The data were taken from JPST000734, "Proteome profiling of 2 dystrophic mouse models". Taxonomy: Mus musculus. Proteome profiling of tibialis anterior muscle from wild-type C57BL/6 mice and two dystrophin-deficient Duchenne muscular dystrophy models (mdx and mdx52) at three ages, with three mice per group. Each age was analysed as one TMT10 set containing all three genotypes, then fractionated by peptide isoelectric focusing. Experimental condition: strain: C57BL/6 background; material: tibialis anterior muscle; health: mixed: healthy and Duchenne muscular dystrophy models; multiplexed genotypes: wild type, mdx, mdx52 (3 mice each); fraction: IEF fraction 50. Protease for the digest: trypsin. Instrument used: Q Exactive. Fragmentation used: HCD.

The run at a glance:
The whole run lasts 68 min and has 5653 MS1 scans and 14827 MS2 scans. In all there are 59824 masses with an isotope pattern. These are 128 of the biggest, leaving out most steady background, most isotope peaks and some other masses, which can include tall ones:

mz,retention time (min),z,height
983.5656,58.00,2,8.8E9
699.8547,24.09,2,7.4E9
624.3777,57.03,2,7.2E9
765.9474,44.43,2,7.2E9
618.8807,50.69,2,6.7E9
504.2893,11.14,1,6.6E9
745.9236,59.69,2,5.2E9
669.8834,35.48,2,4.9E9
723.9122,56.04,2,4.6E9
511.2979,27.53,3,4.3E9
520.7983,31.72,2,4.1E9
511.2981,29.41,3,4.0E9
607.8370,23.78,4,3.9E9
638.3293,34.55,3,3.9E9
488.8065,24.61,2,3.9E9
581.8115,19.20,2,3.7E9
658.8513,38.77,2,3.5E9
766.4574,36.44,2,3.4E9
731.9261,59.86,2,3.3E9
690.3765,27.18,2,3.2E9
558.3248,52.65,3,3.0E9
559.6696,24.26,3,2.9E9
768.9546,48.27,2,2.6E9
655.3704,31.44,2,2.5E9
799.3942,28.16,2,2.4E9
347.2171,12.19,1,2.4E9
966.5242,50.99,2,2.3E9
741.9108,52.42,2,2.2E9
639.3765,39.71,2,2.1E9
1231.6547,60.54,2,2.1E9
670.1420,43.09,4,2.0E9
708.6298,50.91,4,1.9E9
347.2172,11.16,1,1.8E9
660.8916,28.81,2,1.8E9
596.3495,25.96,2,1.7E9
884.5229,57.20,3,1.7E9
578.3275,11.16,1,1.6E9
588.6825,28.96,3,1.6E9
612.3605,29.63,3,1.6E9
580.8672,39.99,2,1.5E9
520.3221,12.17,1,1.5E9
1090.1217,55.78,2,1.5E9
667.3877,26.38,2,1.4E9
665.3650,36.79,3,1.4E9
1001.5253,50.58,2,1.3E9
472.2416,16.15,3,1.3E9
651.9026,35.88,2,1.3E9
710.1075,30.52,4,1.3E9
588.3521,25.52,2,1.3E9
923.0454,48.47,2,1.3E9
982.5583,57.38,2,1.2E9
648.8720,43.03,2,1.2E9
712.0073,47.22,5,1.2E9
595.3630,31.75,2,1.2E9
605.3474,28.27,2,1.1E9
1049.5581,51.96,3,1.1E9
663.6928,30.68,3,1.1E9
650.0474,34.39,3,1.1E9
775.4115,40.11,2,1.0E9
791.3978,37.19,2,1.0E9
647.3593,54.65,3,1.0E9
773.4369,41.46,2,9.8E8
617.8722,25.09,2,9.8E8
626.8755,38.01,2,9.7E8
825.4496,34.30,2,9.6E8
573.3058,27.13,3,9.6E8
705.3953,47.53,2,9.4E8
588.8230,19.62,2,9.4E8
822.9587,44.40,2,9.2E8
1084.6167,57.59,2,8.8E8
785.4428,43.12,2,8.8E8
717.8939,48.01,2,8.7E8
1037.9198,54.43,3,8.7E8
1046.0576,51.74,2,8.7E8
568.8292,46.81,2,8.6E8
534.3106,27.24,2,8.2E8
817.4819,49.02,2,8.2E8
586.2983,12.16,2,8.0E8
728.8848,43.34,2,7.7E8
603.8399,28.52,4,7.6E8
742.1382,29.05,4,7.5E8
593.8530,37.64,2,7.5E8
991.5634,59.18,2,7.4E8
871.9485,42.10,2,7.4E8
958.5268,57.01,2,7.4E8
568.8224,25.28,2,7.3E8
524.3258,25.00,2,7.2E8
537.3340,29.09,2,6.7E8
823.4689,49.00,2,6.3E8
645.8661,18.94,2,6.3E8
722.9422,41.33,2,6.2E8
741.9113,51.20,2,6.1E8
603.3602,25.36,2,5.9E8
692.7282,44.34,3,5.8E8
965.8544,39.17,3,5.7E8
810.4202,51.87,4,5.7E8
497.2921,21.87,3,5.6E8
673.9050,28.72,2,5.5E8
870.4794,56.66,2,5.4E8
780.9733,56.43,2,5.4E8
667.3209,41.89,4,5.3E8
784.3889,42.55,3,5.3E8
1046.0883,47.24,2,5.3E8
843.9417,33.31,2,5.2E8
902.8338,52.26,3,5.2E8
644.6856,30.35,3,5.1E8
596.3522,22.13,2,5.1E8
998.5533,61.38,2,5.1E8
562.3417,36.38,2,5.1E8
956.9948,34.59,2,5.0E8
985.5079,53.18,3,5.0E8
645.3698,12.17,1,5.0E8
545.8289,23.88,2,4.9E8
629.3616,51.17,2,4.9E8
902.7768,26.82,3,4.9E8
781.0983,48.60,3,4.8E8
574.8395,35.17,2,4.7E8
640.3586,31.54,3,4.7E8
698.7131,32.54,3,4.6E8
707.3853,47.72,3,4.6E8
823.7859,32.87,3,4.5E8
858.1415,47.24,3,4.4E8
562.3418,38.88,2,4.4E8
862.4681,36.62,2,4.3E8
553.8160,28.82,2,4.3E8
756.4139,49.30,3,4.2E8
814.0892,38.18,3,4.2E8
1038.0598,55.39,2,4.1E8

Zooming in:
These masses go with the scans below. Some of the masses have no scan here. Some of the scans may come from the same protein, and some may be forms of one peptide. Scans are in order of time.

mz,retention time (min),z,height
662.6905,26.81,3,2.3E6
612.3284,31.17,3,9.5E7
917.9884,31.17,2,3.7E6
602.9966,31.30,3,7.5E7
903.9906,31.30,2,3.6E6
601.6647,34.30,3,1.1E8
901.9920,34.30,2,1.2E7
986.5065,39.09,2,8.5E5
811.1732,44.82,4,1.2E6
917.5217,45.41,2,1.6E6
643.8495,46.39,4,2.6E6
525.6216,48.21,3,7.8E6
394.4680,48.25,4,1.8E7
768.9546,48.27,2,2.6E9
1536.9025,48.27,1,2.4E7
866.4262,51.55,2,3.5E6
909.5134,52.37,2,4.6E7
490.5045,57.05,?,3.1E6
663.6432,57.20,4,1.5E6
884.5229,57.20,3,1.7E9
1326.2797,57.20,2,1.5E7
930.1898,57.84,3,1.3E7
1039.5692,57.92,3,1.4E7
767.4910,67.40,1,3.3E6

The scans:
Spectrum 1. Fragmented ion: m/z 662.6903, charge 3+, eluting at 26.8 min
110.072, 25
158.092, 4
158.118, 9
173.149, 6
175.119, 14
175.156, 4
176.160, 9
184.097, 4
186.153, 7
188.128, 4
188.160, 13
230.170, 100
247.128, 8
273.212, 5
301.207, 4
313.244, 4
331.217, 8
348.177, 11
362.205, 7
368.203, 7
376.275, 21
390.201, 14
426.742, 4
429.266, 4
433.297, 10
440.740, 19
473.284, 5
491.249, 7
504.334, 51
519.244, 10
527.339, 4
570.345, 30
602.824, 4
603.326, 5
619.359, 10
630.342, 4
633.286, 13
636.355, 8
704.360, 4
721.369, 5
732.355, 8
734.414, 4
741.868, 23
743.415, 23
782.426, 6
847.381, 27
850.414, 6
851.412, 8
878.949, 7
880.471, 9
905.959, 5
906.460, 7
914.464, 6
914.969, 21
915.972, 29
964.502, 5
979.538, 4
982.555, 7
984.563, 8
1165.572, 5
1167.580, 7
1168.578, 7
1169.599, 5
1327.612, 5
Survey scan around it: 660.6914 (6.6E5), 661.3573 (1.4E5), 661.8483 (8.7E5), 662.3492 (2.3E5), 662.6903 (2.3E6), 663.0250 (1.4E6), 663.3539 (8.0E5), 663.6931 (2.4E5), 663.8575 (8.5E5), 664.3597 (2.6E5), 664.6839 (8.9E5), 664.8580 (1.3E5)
Interpreted peaks: y1 +K(+229.16) (376.28); y2 +G (433.30); y3 +A (504.33); y4 +D (619.36); y5 +Y (782.43); y6^2 +K(+229.16) (570.35); y9^2 +NVN(+0.98) (734.41); b1 +(+229.16)-C(+57.02) (390.20); b2 +E (519.24); b3 +N (633.29); b4 +V (732.36); b5 +N(+0.98) (847.38); b6^2 +K(+229.16) (602.82); b8^2 +YD (741.87); a1 (362.21); a2 (491.25); a4 (704.36); internal-N(+0.98)K(+229.16)Y (636.36); whole tag (230.17); b6^2+i (603.33)
Peptide: (+229.16)-C(+57.02)ENVN(+0.98)K(+229.16)YDAGK(+229.16)
Certainty: 99%
Runners-up: n/a
Protein: Titin (Ttn, A2ASS6)

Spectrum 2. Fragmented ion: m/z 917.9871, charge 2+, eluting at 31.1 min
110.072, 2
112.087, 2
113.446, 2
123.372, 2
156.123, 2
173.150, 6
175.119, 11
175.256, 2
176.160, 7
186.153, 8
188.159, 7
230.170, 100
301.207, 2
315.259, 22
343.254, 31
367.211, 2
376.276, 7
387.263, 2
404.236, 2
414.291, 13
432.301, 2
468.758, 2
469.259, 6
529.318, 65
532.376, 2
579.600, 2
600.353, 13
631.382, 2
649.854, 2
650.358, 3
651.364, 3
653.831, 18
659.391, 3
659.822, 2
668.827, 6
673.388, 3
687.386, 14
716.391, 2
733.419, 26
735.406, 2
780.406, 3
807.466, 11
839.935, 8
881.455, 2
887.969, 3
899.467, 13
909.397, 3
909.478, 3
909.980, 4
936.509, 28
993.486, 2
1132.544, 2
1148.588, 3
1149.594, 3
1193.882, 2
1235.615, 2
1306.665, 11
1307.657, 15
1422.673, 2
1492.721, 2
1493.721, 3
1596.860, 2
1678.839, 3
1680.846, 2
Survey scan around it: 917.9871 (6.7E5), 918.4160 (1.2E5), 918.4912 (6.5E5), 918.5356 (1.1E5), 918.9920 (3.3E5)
Interpreted peaks: y1 +R (175.12); y2 +K(+229.16) (532.38); y4 +GW(+31.99) (807.47); y5 +E (936.51); y7 +PD (1148.59); y8 +S (1235.62); y9 +A (1306.67); y9^2 (653.83); y11 +AD (1492.72); b1 +(+229.16)-I (343.25); b2 +A (414.29); b3 +D (529.32); b4 +A (600.35); b5 +S (687.39); b7 +PD (899.47); y3-17 (733.42); b7-18 (881.46); a1 (315.26); a5 (659.39); parent-17^2 (909.48); imm(R-17) (112.09); whole tag (230.17); parent-17^2+i (909.98); y7+i (1149.59); y9+i (1307.66); y11+i (1493.72)
Peptide: (+229.16)-IADASPDEGW(+31.99)K(+229.16)R
Certainty: 90%
Runners-up: n/a
Protein: Titin (Ttn, A2ASS6)

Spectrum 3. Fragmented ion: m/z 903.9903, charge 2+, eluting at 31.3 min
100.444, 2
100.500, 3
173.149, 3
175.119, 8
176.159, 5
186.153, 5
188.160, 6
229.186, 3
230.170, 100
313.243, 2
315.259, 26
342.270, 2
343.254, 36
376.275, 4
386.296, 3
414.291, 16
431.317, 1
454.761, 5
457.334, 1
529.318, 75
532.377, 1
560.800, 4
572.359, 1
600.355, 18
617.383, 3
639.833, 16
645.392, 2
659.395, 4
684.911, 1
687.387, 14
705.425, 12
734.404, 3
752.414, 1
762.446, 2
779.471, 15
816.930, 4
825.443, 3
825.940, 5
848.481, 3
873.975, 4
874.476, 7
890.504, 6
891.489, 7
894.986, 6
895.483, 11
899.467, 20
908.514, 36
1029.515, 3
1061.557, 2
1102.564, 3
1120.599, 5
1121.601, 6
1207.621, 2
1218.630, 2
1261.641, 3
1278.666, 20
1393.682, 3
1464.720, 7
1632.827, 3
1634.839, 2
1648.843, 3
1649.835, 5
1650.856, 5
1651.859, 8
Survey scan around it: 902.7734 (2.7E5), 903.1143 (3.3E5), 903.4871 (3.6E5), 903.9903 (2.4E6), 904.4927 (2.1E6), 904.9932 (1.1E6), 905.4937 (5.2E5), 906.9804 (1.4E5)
Relative to scan 2, the neutral mass is about 27.99 Da lighter. The peaks in common include scan 2's b1, b2, b3, b4, b5, b7, y1 and y2. Moved by the same mass: that scan's y4 to 779.47, y5 to 908.51, y7 to 1120.60, y8 to 1207.62, y9 to 1278.67.
Interpreted peaks: y1 +R (175.12); y2 +K(+229.16) (532.38); y4 +GW(+3.99) (779.47); y5 +E (908.51); y7 +PD (1120.60); y7^2 (560.80); y8 +S (1207.62); y9 +A (1278.67); y9^2 (639.83); y10 +D (1393.68); y11 +A (1464.72); b1 +(+229.16)-I (343.25); b2 +A (414.29); b3 +D (529.32); b4 +A (600.36); b5 +S (687.39); b7 +PD (899.47); b11^2 (816.93); y3-17 (705.43); y4-17 (762.45); y5-18 (890.50); y5-17 (891.49); y9-17 (1261.64); a1 (315.26); a2 (386.30); a4 (572.36); a5 (659.40); parent-18^2 (894.99); parent-17^2 (895.48); internal-EGW(+3.99)K(+229.16) (734.40); whole tag (230.17); y7+i (1121.60)
Peptide: (+229.16)-IADASPDEGW(+3.99)K(+229.16)R
Certainty: 90%
Runners-up: n/a
Protein: Titin (Ttn, A2ASS6)

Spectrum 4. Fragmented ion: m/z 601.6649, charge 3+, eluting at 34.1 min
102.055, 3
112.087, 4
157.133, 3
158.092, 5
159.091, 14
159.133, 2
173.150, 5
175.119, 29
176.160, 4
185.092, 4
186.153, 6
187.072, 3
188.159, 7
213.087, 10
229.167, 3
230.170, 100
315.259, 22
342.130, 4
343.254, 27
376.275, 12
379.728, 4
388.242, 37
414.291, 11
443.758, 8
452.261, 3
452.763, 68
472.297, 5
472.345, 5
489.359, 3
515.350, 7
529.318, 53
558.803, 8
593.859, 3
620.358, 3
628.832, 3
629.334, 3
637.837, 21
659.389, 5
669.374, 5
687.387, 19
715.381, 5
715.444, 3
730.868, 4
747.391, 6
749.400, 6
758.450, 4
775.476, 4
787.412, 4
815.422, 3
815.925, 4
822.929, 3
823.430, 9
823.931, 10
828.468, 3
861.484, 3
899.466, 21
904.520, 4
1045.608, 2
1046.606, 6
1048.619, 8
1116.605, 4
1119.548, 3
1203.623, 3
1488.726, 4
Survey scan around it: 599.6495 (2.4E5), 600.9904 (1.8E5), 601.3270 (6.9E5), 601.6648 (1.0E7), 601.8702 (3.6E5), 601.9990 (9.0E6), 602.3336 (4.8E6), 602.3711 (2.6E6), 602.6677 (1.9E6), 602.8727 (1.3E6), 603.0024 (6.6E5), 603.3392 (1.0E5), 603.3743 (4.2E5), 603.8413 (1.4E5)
Against scan 3, the neutral mass is about 3.99 Da lighter. The peaks in common include scan 3's b1, b2, b3, b5, b7 and y1. Moved by the same mass, divided by the ion's charge: scan 3's y4 to 775.48, y5 to 904.52, y7 to 1116.61, y7^2 to 558.80, y8 to 1203.62.
Interpreted peaks: y1 +R (175.12); y4 +GWK(+229.16) (775.48); y4^2 (388.24); y5 +E (904.52); y5^2 (452.76); y7 +PD (1116.61); y7^2 (558.80); y8 +S (1203.62); y9^2 +A (637.84); y11^2 +AD (730.87); b1 +(+229.16)-I (343.25); b2 +A (414.29); b3 +D (529.32); b5 +AS (687.39); b7 +PD (899.47); y1-17 (158.09); y2-17 (515.35); y4-17 (758.45); y4-17^2 (379.73); y5-18^2 (443.76); y9-18^2 (628.83); b5-18 (669.37); a1 (315.26); a5 (659.39); internal-SP (185.09); internal-AD (187.07); internal-PD (213.09); internal-PDE (342.13); imm(E) (102.06); imm(R-17) (112.09); imm(W) (159.09); whole tag (230.17); y9-18^2+i (629.33)
Peptide: (+229.16)-IADASPDEGWK(+229.16)R
Certainty: 99%
Runners-up: n/a
Protein: Titin (Ttn, A2ASS6)

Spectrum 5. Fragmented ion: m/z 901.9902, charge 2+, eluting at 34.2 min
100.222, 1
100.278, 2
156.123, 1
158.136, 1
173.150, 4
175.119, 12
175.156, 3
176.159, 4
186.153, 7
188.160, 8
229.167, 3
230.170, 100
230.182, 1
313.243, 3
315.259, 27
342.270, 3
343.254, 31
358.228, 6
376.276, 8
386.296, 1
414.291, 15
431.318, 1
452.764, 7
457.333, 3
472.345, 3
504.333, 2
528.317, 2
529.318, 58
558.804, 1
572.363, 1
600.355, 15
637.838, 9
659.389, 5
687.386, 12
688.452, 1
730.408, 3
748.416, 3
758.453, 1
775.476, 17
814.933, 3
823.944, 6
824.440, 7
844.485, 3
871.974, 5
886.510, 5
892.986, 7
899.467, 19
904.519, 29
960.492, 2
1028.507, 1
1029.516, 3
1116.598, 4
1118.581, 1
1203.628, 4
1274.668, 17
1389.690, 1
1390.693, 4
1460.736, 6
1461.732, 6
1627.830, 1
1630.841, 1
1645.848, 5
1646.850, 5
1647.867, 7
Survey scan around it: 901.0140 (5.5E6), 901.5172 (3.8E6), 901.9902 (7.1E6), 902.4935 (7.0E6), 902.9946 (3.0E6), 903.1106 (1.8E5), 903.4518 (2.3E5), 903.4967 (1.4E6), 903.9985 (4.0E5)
The same neutral mass as scan 4, in a different charge state and at about the same time. The peaks in common include that scan's b7, y1, y4, y5, y7, y7^2, y8 and y9^2.
Interpreted peaks: y1 +R (175.12); y4 +GWK(+229.16) (775.48); y5 +E (904.52); y7 +PD (1116.60); y7^2 (558.80); y8 +S (1203.63); y9 +A (1274.67); y9^2 (637.84); y10 +D (1389.69); y11 +A (1460.74); b1 +(+229.16)-I (343.25); b2 +A (414.29); b3 +D (529.32); b4 +A (600.36); b5 +S (687.39); b7 +PD (899.47); b8 +E (1028.51); b11^2 +GWK(+229.16) (814.93); y4-17 (758.45); y5-18 (886.51); a1 (315.26); a2 (386.30); a4 (572.36); a5 (659.39); parent-18^2 (892.99); internal-EGWK(+229.16) (730.41); whole tag (230.17); y11+i (1461.73)
Peptide: (+229.16)-IADASPDEGWK(+229.16)R
Certainty: 99%
Runners-up: n/a
Protein: Titin (Ttn, A2ASS6)

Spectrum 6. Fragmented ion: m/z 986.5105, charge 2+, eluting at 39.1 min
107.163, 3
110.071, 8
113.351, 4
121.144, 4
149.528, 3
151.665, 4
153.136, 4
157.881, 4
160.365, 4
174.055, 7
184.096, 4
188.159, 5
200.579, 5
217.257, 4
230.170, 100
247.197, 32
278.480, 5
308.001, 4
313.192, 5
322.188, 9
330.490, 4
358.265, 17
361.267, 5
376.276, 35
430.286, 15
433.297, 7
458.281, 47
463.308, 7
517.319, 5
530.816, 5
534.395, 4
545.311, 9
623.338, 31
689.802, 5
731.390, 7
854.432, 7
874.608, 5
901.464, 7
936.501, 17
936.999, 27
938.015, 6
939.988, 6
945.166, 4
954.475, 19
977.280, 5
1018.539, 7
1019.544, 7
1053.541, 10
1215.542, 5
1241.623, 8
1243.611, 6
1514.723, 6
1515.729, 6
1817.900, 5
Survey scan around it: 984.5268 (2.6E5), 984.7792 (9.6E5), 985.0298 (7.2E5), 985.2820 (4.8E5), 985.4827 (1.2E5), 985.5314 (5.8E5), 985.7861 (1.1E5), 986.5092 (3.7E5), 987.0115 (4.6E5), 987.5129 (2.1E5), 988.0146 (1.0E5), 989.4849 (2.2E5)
Interpreted peaks: y1 +K(+229.16) (376.28); y2 +S (463.31); y3 +C(+57.02) (623.34); y6 +TTE (954.48); y7 +V (1053.54); y9 +ST (1241.62); y11 +SW (1514.72); b1 +(+229.16)-K(+100.02) (458.28); b2 +S (545.31); b3 +W (731.39); b6 +STV (1018.54); y1-18 (358.27); b5-18 (901.46); a1 (430.29); a2 (517.32); whole tag (230.17); b6+i (1019.54); y11+i (1515.73)
Peptide: (+229.16)-K(+100.02)SWSTVTTEC(+57.02)SK(+229.16)
Certainty: 90%
Runners-up: n/a
Protein: Titin (Ttn, A2ASS6)

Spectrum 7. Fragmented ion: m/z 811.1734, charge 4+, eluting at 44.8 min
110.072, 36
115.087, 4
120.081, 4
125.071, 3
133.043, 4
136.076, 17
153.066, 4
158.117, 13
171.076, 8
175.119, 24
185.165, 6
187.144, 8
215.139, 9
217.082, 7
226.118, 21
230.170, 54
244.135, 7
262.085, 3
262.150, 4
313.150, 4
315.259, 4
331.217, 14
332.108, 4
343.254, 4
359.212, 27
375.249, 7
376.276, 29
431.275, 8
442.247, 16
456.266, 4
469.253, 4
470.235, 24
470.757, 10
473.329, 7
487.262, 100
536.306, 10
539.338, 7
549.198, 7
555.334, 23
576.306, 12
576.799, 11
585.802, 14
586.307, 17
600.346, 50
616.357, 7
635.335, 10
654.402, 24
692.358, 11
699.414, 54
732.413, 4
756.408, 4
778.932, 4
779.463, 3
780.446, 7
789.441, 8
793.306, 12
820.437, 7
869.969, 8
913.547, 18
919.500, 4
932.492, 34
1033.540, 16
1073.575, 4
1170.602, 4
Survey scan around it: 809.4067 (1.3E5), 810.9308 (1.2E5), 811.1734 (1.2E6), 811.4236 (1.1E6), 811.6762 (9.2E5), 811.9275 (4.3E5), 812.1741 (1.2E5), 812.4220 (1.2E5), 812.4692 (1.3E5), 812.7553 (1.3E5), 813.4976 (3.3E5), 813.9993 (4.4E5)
Interpreted peaks: y1 +R (175.12); y2 +S (262.15); y4 +PQ (487.26); y4^2 (244.14); y5 +I (600.35); y6 +V (699.41); y8 +TL (913.55); y9 +C(+57.02) (1073.58); b11^2 (756.41); b12^2 +Q (820.44); b13^2 +V (869.97); b14^2 +V (919.50); y4-18 (469.25); y4-17 (470.24); internal-TL-28 (187.14); internal-TL (215.14); internal-DT (217.08); internal-PQ (226.12); internal-TC(+57.02) (262.09); internal-PQS (313.15); internal-DDT (332.11); imm(H) (110.07); imm(C(cam)) (133.04); imm(Y) (136.08); whole tag (230.17)
Peptide: EPVVYDTHVNK(+229.16)QVVDDTC(+57.02)TLVIPQSR
Certainty: 90%
Runners-up: n/a
Protein: Titin (Ttn, A2ASS6)

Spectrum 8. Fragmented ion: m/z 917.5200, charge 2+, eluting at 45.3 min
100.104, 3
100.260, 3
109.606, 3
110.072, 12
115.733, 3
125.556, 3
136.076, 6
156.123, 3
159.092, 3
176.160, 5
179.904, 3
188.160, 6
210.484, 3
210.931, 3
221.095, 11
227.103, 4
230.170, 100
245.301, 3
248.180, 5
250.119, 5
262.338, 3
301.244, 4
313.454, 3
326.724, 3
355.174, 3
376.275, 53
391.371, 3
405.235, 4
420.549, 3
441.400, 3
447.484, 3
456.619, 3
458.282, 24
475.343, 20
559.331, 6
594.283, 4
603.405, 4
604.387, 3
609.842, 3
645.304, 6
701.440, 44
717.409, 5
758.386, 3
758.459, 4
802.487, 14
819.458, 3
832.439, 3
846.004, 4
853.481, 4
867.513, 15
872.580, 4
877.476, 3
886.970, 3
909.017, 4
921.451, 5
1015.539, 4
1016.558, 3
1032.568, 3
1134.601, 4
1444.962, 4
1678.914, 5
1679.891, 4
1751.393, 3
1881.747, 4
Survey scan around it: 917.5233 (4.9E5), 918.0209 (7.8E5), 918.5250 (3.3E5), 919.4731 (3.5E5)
Interpreted peaks: y1 +K(+229.16) (376.28); y2 +V (475.34); y3 +E (604.39); y4 +P (701.44); y5 +T (802.49); b1 +(+229.16)-K(+100.02) (458.28); b2 +T (559.33); b4 +WS (832.44); b6-17 (1015.54); a3 (717.41); imm(W) (159.09); whole tag (230.17)
Peptide: (+229.16)-K(+100.02)TWSTVTPEVK(+229.16)
Certainty: 90%
Runners-up: n/a
Protein: Titin (Ttn, A2ASS6)

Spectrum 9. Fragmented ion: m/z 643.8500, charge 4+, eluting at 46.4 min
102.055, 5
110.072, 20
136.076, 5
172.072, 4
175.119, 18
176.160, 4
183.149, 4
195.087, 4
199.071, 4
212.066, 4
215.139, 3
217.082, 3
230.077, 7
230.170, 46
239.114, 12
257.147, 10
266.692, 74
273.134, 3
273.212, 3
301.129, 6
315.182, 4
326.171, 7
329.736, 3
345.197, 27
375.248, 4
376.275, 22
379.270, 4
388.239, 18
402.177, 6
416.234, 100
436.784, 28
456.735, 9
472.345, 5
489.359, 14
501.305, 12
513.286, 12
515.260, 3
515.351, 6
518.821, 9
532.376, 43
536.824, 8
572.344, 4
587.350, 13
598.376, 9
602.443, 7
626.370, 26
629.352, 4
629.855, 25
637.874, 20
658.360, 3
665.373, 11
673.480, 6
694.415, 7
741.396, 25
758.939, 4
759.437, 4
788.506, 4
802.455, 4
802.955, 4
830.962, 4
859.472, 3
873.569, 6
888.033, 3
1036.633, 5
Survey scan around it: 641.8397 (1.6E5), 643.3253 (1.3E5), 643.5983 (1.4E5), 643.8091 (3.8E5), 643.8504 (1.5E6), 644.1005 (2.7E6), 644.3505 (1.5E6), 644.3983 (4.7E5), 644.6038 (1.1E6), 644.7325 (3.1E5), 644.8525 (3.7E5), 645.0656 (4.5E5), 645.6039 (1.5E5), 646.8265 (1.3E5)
Interpreted peaks: y1 +R (175.12); y2 +K(+229.16) (532.38); y2^2 (266.69); y5 +IID (873.57); y6 +Y (1036.63); y6^2 (518.82); y7^2 +H (587.35); y8^2 +T (637.87); y9^2 +I (694.42); y10^2 +E (758.94); y11^2 +S (802.46); y12^2 +G (830.96); y13^2 +G (859.47); b1 +(+229.16)-D (345.20); b2 +A (416.23); b3 +P (513.29); b4 +L (626.37); b5 +D (741.40); y2-17 (515.35); a2 (388.24); a4 (598.38); internal-NG (172.07); internal-SE-18 (199.07); internal-IT (215.14); internal-SE (217.08); internal-DN (230.08); internal-TH (239.11); internal-HY-28 (273.13); internal-HY (301.13); internal-PLD (326.17); internal-THY (402.18); internal-ITHY (515.26); imm(E) (102.06); imm(H) (110.07); imm(Y) (136.08); whole tag (230.17); y10^2+i (759.44); y11^2+i (802.96)
Peptide: (+229.16)-DAPLDNGGSEITHYIIDK(+229.16)R
Certainty: 99%
Runners-up: n/a
Protein: Titin (Ttn, A2ASS6)

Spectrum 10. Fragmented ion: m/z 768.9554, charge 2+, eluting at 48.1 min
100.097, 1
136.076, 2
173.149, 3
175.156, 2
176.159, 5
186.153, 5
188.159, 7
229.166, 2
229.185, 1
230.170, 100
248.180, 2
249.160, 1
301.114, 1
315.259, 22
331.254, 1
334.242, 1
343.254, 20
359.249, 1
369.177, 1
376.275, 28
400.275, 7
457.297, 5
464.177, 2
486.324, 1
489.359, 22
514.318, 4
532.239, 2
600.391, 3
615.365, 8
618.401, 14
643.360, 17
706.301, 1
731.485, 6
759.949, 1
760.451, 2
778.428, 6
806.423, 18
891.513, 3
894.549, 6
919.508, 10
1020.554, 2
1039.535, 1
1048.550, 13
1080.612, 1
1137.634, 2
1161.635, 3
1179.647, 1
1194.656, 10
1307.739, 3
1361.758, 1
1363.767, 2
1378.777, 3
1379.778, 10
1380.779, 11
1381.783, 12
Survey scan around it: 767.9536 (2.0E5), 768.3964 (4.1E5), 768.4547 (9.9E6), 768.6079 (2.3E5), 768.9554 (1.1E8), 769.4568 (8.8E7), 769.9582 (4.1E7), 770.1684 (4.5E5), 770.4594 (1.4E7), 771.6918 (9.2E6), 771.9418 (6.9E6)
Interpreted peaks: y1 +K(+229.16) (376.28); y2 +L (489.36); y3 +E (618.40); y4 +I (731.49); y5 +Y (894.55); y7 +GE (1080.61); y8 +G (1137.63); y9 +G (1194.66); b1 +(+229.16)-I (343.25); b2 +G (400.28); b3 +G (457.30); b4 +G (514.32); b5 +E (643.36); b6 +Y (806.42); b7 +I (919.51); b8 +E (1048.55); b9 +L (1161.64); y1-17 (359.25); y3-18 (600.39); a1 (315.26); a4 (486.32); a5 (615.37); a6 (778.43); a7 (891.51); a8 (1020.55); parent-18^2 (759.95); internal-GGGE (301.11); imm(Y) (136.08); whole tag (230.17); parent-18^2+i (760.45)
Peptide: (+229.16)-IGGGEYIELK(+229.16)
Certainty: 99%
Runners-up: n/a
Protein: Titin (Ttn, A2ASS6)

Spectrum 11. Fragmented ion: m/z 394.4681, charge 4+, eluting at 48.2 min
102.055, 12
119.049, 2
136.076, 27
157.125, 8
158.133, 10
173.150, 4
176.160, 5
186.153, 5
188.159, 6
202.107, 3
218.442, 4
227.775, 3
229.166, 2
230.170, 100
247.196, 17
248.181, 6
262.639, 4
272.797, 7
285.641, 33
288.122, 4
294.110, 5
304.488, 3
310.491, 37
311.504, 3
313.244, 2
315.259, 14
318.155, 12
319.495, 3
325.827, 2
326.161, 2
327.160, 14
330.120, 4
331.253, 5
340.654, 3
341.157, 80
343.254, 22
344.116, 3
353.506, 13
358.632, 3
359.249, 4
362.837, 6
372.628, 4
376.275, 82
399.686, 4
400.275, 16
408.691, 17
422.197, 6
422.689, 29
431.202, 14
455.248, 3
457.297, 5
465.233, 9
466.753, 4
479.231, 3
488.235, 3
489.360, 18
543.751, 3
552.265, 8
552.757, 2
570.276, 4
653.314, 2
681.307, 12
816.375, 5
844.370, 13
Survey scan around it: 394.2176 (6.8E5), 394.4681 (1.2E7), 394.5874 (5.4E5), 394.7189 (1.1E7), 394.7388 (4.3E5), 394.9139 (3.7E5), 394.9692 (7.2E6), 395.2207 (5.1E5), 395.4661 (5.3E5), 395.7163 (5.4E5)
Compared with scan 10, this peptide measures about 37.95 Da heavier. The peaks in common include scan 10's b1, b2, b3, y1 and y2. Shifted by that mass: scan 10's b5 to 681.31, b6 to 844.37.
Interpreted peaks: y1 +K(+229.16) (376.28); y2 +L (489.36); b1 +(+229.16)-I (343.25); b2 +G (400.28); b3 +G (457.30); b5 +GE(+37.95) (681.31); b6 +Y (844.37); y1-17 (359.25); a1 (315.26); a5 (653.31); a6 (816.38); imm(E) (102.06); imm(Y) (136.08); whole tag (230.17)
Peptide: (+229.16)-IGGGEYIELK(+229.16) plus a calcium ion in place of two protons (+37.947 Da), site not determined
Certainty: 90%
Runners-up: n/a
Protein: Titin (Ttn, A2ASS6)

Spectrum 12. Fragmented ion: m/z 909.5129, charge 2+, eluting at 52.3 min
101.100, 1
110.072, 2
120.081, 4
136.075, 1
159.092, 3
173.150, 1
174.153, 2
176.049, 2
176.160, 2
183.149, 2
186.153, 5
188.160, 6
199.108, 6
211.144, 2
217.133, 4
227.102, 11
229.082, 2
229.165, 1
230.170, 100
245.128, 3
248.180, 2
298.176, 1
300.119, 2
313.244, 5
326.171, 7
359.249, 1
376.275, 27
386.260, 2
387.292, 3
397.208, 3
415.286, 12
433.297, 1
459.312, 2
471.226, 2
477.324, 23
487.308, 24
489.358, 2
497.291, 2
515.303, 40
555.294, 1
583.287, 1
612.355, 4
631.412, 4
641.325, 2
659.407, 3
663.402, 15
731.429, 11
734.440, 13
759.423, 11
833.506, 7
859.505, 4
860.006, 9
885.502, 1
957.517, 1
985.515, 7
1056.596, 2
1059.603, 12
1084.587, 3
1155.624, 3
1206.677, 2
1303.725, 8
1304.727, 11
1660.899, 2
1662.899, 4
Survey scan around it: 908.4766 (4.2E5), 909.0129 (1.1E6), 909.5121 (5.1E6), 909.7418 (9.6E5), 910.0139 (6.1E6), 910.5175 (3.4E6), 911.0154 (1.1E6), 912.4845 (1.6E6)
Interpreted peaks: y1 +K(+229.16) (376.28); y2 +T (477.32); y3 +W (663.40); y4 +A (734.44); y5 +V (833.51); y7 +PE (1059.60); y8 +F (1206.68); y9 +P (1303.73); b2 +(+229.16)-GK(+100.02) (515.30); b3 +P (612.36); b4 +F (759.42); b6 +PE (985.52); b7 +V (1084.59); b8 +A (1155.62); y1-17 (359.25); y2-18 (459.31); b2-18 (497.29); a2 (487.31); a4 (731.43); a7 (1056.60); internal-PE-28 (199.11); internal-PF-28 (217.13); internal-PE (227.10); internal-PF (245.13); internal-K(+100.02)P-28 (298.18); internal-K(+100.02)P (326.17); internal-PEVA (397.21); internal-PFPE (471.23); internal-PEVAW (583.29); internal-PFPEVA (641.33); imm(F) (120.08); imm(W) (159.09); whole tag (230.17); y9+i (1304.73)
Peptide: (+229.16)-GK(+100.02)PFPEVAWTK(+229.16)
Certainty: 90%
Runners-up: n/a
Protein: Titin (Ttn, A2ASS6)

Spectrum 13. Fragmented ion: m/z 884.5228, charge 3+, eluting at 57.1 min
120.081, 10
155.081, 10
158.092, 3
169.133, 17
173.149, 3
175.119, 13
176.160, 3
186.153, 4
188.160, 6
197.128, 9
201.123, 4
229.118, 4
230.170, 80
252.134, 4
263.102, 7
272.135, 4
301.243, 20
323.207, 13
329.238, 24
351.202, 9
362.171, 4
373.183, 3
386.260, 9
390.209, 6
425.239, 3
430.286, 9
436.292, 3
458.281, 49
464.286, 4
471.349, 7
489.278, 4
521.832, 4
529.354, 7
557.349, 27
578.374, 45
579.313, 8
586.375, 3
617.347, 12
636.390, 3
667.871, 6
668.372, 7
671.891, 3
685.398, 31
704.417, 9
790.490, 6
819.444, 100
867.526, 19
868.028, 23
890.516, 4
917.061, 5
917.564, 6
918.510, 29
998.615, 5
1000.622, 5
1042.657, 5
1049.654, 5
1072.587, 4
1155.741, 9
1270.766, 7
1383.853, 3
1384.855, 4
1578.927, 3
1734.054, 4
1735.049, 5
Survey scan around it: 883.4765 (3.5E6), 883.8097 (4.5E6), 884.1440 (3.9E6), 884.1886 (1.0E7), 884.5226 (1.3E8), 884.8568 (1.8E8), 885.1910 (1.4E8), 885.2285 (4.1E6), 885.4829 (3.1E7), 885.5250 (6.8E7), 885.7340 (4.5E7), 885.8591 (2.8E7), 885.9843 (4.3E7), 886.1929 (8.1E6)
Interpreted peaks: y1 +R (175.12); y3 +TN (390.21); y4 +V (489.28); y6 +PV (685.40); y7 +K(+229.16) (1042.66); y7^2 (521.83); y8 +L (1155.74); y8^2 (578.37); y9 +D (1270.77); y10 +L (1383.85); y12^2 +PV (790.49); y14 +PG (1734.05); y14^2 (867.53); y15^2 +V (917.06); b1 +(+229.16)-V (329.24); b2 +E (458.28); b3 +V (557.35); b4 +F (704.42); b5 +D (819.44); b6 +V (918.51); b8 +PG (1072.59); y1-17 (158.09); y2-17 (272.14); y3-17 (373.18); y6-17 (668.37); a1 (301.24); a2 (430.29); a3 (529.35); a6 (890.52); internal-PG (155.08); internal-VP-28 (169.13); internal-VP (197.13); internal-VT (201.12); internal-EV (229.12); internal-PGP (252.13); internal-FD (263.10); internal-VPGP (351.20); internal-VFD (362.17); internal-PVLD (425.24); internal-PGPVL (464.29); internal-LK(+229.16) (471.35); internal-PGPVLD (579.31); internal-DLK(+229.16) (586.38); imm(F) (120.08); whole tag (230.17); y14^2+i (868.03); y15^2+i (917.56); y10+i (1384.86); y14+i (1735.05)
Peptide: (+229.16)-VEVFDVPGPVLDLK(+229.16)PVVTNR
Certainty: 99%
Runners-up: n/a
Protein: Titin (Ttn, A2ASS6)

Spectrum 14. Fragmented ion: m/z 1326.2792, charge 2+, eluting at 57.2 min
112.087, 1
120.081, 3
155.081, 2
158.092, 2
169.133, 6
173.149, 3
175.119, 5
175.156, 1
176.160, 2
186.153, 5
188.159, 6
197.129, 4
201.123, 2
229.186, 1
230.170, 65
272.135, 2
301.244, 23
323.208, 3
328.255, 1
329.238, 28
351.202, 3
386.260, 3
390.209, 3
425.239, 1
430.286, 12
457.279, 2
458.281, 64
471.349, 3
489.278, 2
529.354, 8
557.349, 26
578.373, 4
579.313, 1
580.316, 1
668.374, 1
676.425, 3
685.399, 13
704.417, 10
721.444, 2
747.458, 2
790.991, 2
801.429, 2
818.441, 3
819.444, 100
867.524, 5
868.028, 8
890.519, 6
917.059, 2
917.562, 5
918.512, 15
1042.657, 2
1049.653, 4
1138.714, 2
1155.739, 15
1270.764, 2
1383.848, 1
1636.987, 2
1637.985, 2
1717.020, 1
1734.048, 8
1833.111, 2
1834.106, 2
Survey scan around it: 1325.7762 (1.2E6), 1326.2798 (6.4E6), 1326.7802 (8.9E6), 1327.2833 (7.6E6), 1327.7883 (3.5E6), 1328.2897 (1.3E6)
The same neutral mass as scan 13, at another charge and at about the same time. The peaks in common include that scan's y6, y7, y8, y9, y10, y14, y14^2 and y15^2.
Interpreted peaks: y1 +R (175.12); y3 +TN (390.21); y4 +V (489.28); y6 +PV (685.40); y7 +K(+229.16) (1042.66); y8 +L (1155.74); y9 +D (1270.76); y10 +L (1383.85); y13 +GPV (1636.99); y14 +P (1734.05); y14^2 (867.52); y15 +V (1833.11); y15^2 (917.06); b1 +(+229.16)-V (329.24); b2 +E (458.28); b3 +V (557.35); b4 +F (704.42); b5 +D (819.44); b6 +V (918.51); y1-17 (158.09); y2-17 (272.14); y6-17 (668.37); y8-17 (1138.71); y14-17 (1717.02); b5-18 (801.43); a1 (301.24); a2 (430.29); a3 (529.35); a4 (676.43); a6 (890.52); internal-PG (155.08); internal-VP-28 (169.13); internal-VP (197.13); internal-VT (201.12); internal-VPGP (351.20); internal-PVLD (425.24); internal-LK(+229.16) (471.35); internal-PGPVLD (579.31); imm(R-17) (112.09); imm(F) (120.08); whole tag (230.17); y14^2+i (868.03); y15^2+i (917.56); y13+i (1637.99); y15+i (1834.11)
Peptide: (+229.16)-VEVFDVPGPVLDLK(+229.16)PVVTNR
Certainty: 99%
Runners-up: n/a
Protein: Titin (Ttn, A2ASS6)

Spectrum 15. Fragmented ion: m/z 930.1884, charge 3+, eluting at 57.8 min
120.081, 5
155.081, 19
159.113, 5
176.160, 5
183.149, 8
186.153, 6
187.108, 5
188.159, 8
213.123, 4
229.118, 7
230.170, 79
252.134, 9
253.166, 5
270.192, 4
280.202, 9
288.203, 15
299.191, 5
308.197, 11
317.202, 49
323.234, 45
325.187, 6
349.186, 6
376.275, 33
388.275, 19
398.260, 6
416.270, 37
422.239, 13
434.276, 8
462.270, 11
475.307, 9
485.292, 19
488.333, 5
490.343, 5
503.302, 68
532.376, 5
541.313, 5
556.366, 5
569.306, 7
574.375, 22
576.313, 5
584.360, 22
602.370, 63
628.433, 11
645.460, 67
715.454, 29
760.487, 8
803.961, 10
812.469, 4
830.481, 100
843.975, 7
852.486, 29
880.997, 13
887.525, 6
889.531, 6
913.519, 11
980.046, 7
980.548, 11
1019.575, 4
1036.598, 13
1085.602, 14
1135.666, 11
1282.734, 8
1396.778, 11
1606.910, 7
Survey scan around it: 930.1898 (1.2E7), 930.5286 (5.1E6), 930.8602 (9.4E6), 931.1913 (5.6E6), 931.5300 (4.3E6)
Interpreted peaks: y1 +K(+229.16) (376.28); y2 +R (532.38); y3 +I (645.46); y3^2 (323.23); y4 +D (760.49); y5 +E (889.53); y6 +F (1036.60); y7 +V (1135.67); y8 +F (1282.73); y9 +N (1396.78); y11 +PI (1606.91); y11^2 (803.96); y12^2 +P (852.49); y13^2 +G (881.00); y15^2 +TP (980.05); b1 +(+229.16)-S (317.20); b2 +V (416.27); b3 +S (503.30); b4 +V (602.37); b5 +L (715.45); b6 +D (830.48); b9 +TPG (1085.60); y3-17 (628.43); y6-17 (1019.58); y12-17^2 (843.98); b2-18 (398.26); b3-18 (485.29); b4-18 (584.36); b6-18 (812.47); b7-18 (913.52); a2 (388.28); a3 (475.31); a4 (574.38); internal-PG (155.08); internal-VS-28 (159.11); internal-VS (187.11); internal-LD (229.12); internal-PGP (252.13); internal-IR (270.19); internal-PPI (308.20); internal-PIN (325.19); internal-PGPP (349.19); internal-PPIN (422.24); internal-PGPPI (462.27); internal-PPINF (569.31); internal-PGPPIN (576.31); imm(F) (120.08); whole tag (230.17); y15^2+i (980.55)
Peptide: (+229.16)-SVSVLDTPGPPINFVFEDIRK(+229.16)
Certainty: 99%
Runners-up: n/a
Protein: Titin (Ttn, A2ASS6)

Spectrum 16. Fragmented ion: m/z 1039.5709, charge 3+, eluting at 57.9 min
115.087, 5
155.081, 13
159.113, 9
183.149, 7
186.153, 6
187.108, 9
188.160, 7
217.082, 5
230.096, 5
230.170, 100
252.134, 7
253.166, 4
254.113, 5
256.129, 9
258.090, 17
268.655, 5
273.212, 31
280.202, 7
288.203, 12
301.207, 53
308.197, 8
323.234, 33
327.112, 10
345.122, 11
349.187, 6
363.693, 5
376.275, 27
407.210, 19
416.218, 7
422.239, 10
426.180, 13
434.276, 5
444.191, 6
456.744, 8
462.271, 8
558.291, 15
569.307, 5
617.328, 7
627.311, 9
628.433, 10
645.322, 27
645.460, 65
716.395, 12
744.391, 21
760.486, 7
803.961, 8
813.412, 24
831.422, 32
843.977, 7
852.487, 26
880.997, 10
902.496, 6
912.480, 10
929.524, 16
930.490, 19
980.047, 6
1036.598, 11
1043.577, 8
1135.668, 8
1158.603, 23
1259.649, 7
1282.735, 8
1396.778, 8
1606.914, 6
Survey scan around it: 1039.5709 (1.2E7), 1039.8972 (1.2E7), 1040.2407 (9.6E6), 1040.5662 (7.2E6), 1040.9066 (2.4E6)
Compared with scan 15, this peptide measures about 328.15 Da heavier. The peaks in common include scan 15's y7, y8, y9, y11, y11^2, y12^2, y13^2 and y15^2. Moved by the same mass: that scan's b6 to 1158.60 (b9 here).
Interpreted peaks: y1 +K(+229.16) (376.28); y3 +IR (645.46); y3^2 (323.23); y4 +D (760.49); y6 +FE (1036.60); y7 +V (1135.67); y8 +F (1282.74); y9 +N (1396.78); y11 +PI (1606.91); y11^2 (803.96); y12^2 +P (852.49); y13^2 +G (881.00); y14^2 +P (929.52); y15^2 +T (980.05); b1 +(+229.16)-A (301.21); b3 +PC(+57.02) (558.29); b4 +S (645.32); b5 +V (744.39); b6 +S (831.42); b7 +V (930.49); b8 +L (1043.58); b9 +D (1158.60); b10 +T (1259.65); y3-17 (628.43); y12-17^2 (843.98); b4-18 (627.31); b6-18 (813.41); b7-18 (912.48); a1 (273.21); a4 (617.33); a5 (716.40); a7 (902.50); internal-PG (155.08); internal-SV-28 (159.11); internal-SV (187.11); internal-DT (217.08); internal-PC(+57.02)-28 (230.10); internal-PGP (252.13); internal-TPG (256.13); internal-PC(+57.02) (258.09); internal-PPI (308.20); internal-PC(+57.02)S-18 (327.11); internal-PC(+57.02)S (345.12); internal-PGPP (349.19); internal-PPIN (422.24); internal-PC(+57.02)SV (444.19); internal-PGPPI (462.27); internal-PPINF (569.31); whole tag (230.17)
Peptide: (+229.16)-APC(+57.02)SVSVLDTPGPPINFVFEDIRK(+229.16)
Certainty: 99%
Runners-up: n/a
Protein: Titin (Ttn, A2ASS6)

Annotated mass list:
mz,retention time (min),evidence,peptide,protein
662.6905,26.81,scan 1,(+229.16)-C(+57.02)ENVN(+0.98)K(+229.16)YDAGK(+229.16),Ttn
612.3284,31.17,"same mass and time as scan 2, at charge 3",(+229.16)-IADASPDEGW(+31.99)K(+229.16)R,Ttn
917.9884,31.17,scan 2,(+229.16)-IADASPDEGW(+31.99)K(+229.16)R,Ttn
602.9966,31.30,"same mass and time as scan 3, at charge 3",(+229.16)-IADASPDEGW(+3.99)K(+229.16)R,Ttn
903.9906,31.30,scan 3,(+229.16)-IADASPDEGW(+3.99)K(+229.16)R,Ttn
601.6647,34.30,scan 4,(+229.16)-IADASPDEGWK(+229.16)R,Ttn
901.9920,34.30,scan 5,(+229.16)-IADASPDEGWK(+229.16)R,Ttn
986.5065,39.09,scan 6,(+229.16)-K(+100.02)SWSTVTTEC(+57.02)SK(+229.16),Ttn
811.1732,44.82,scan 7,EPVVYDTHVNK(+229.16)QVVDDTC(+57.02)TLVIPQSR,Ttn
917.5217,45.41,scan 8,(+229.16)-K(+100.02)TWSTVTPEVK(+229.16),Ttn
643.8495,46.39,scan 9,(+229.16)-DAPLDNGGSEITHYIIDK(+229.16)R,Ttn
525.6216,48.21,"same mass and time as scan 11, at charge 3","(+229.16)-IGGGEYIELK(+229.16) plus a calcium ion in place of two protons (+37.947 Da), site not determined",Ttn
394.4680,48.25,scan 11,"(+229.16)-IGGGEYIELK(+229.16) plus a calcium ion in place of two protons (+37.947 Da), site not determined",Ttn
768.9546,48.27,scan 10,(+229.16)-IGGGEYIELK(+229.16),Ttn
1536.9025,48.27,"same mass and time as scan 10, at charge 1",(+229.16)-IGGGEYIELK(+229.16),Ttn
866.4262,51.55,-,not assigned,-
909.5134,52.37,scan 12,(+229.16)-GK(+100.02)PFPEVAWTK(+229.16),Ttn
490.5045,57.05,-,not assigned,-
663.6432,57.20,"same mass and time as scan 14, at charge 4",(+229.16)-VEVFDVPGPVLDLK(+229.16)PVVTNR,Ttn
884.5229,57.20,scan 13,(+229.16)-VEVFDVPGPVLDLK(+229.16)PVVTNR,Ttn
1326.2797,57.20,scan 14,(+229.16)-VEVFDVPGPVLDLK(+229.16)PVVTNR,Ttn
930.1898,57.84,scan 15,(+229.16)-SVSVLDTPGPPINFVFEDIRK(+229.16),Ttn
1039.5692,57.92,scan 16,(+229.16)-APC(+57.02)SVSVLDTPGPPINFVFEDIRK(+229.16),Ttn
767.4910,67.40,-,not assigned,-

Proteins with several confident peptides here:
- Scans 1, 2, 3, 4, 5, 6, 7, 8, 9, 10, 11, 12, 13, 14, 15 and 16: 11 peptides of Titin (Ttn, A2ASS6). These scans cover residues 16348-16357, 16581-16604, 16980-16999, 17308-17326, 17951-17976, 20016-20026, 20328-20339, 20532-20542, 21542-21552 and 21620-21631 of its 35213 residues.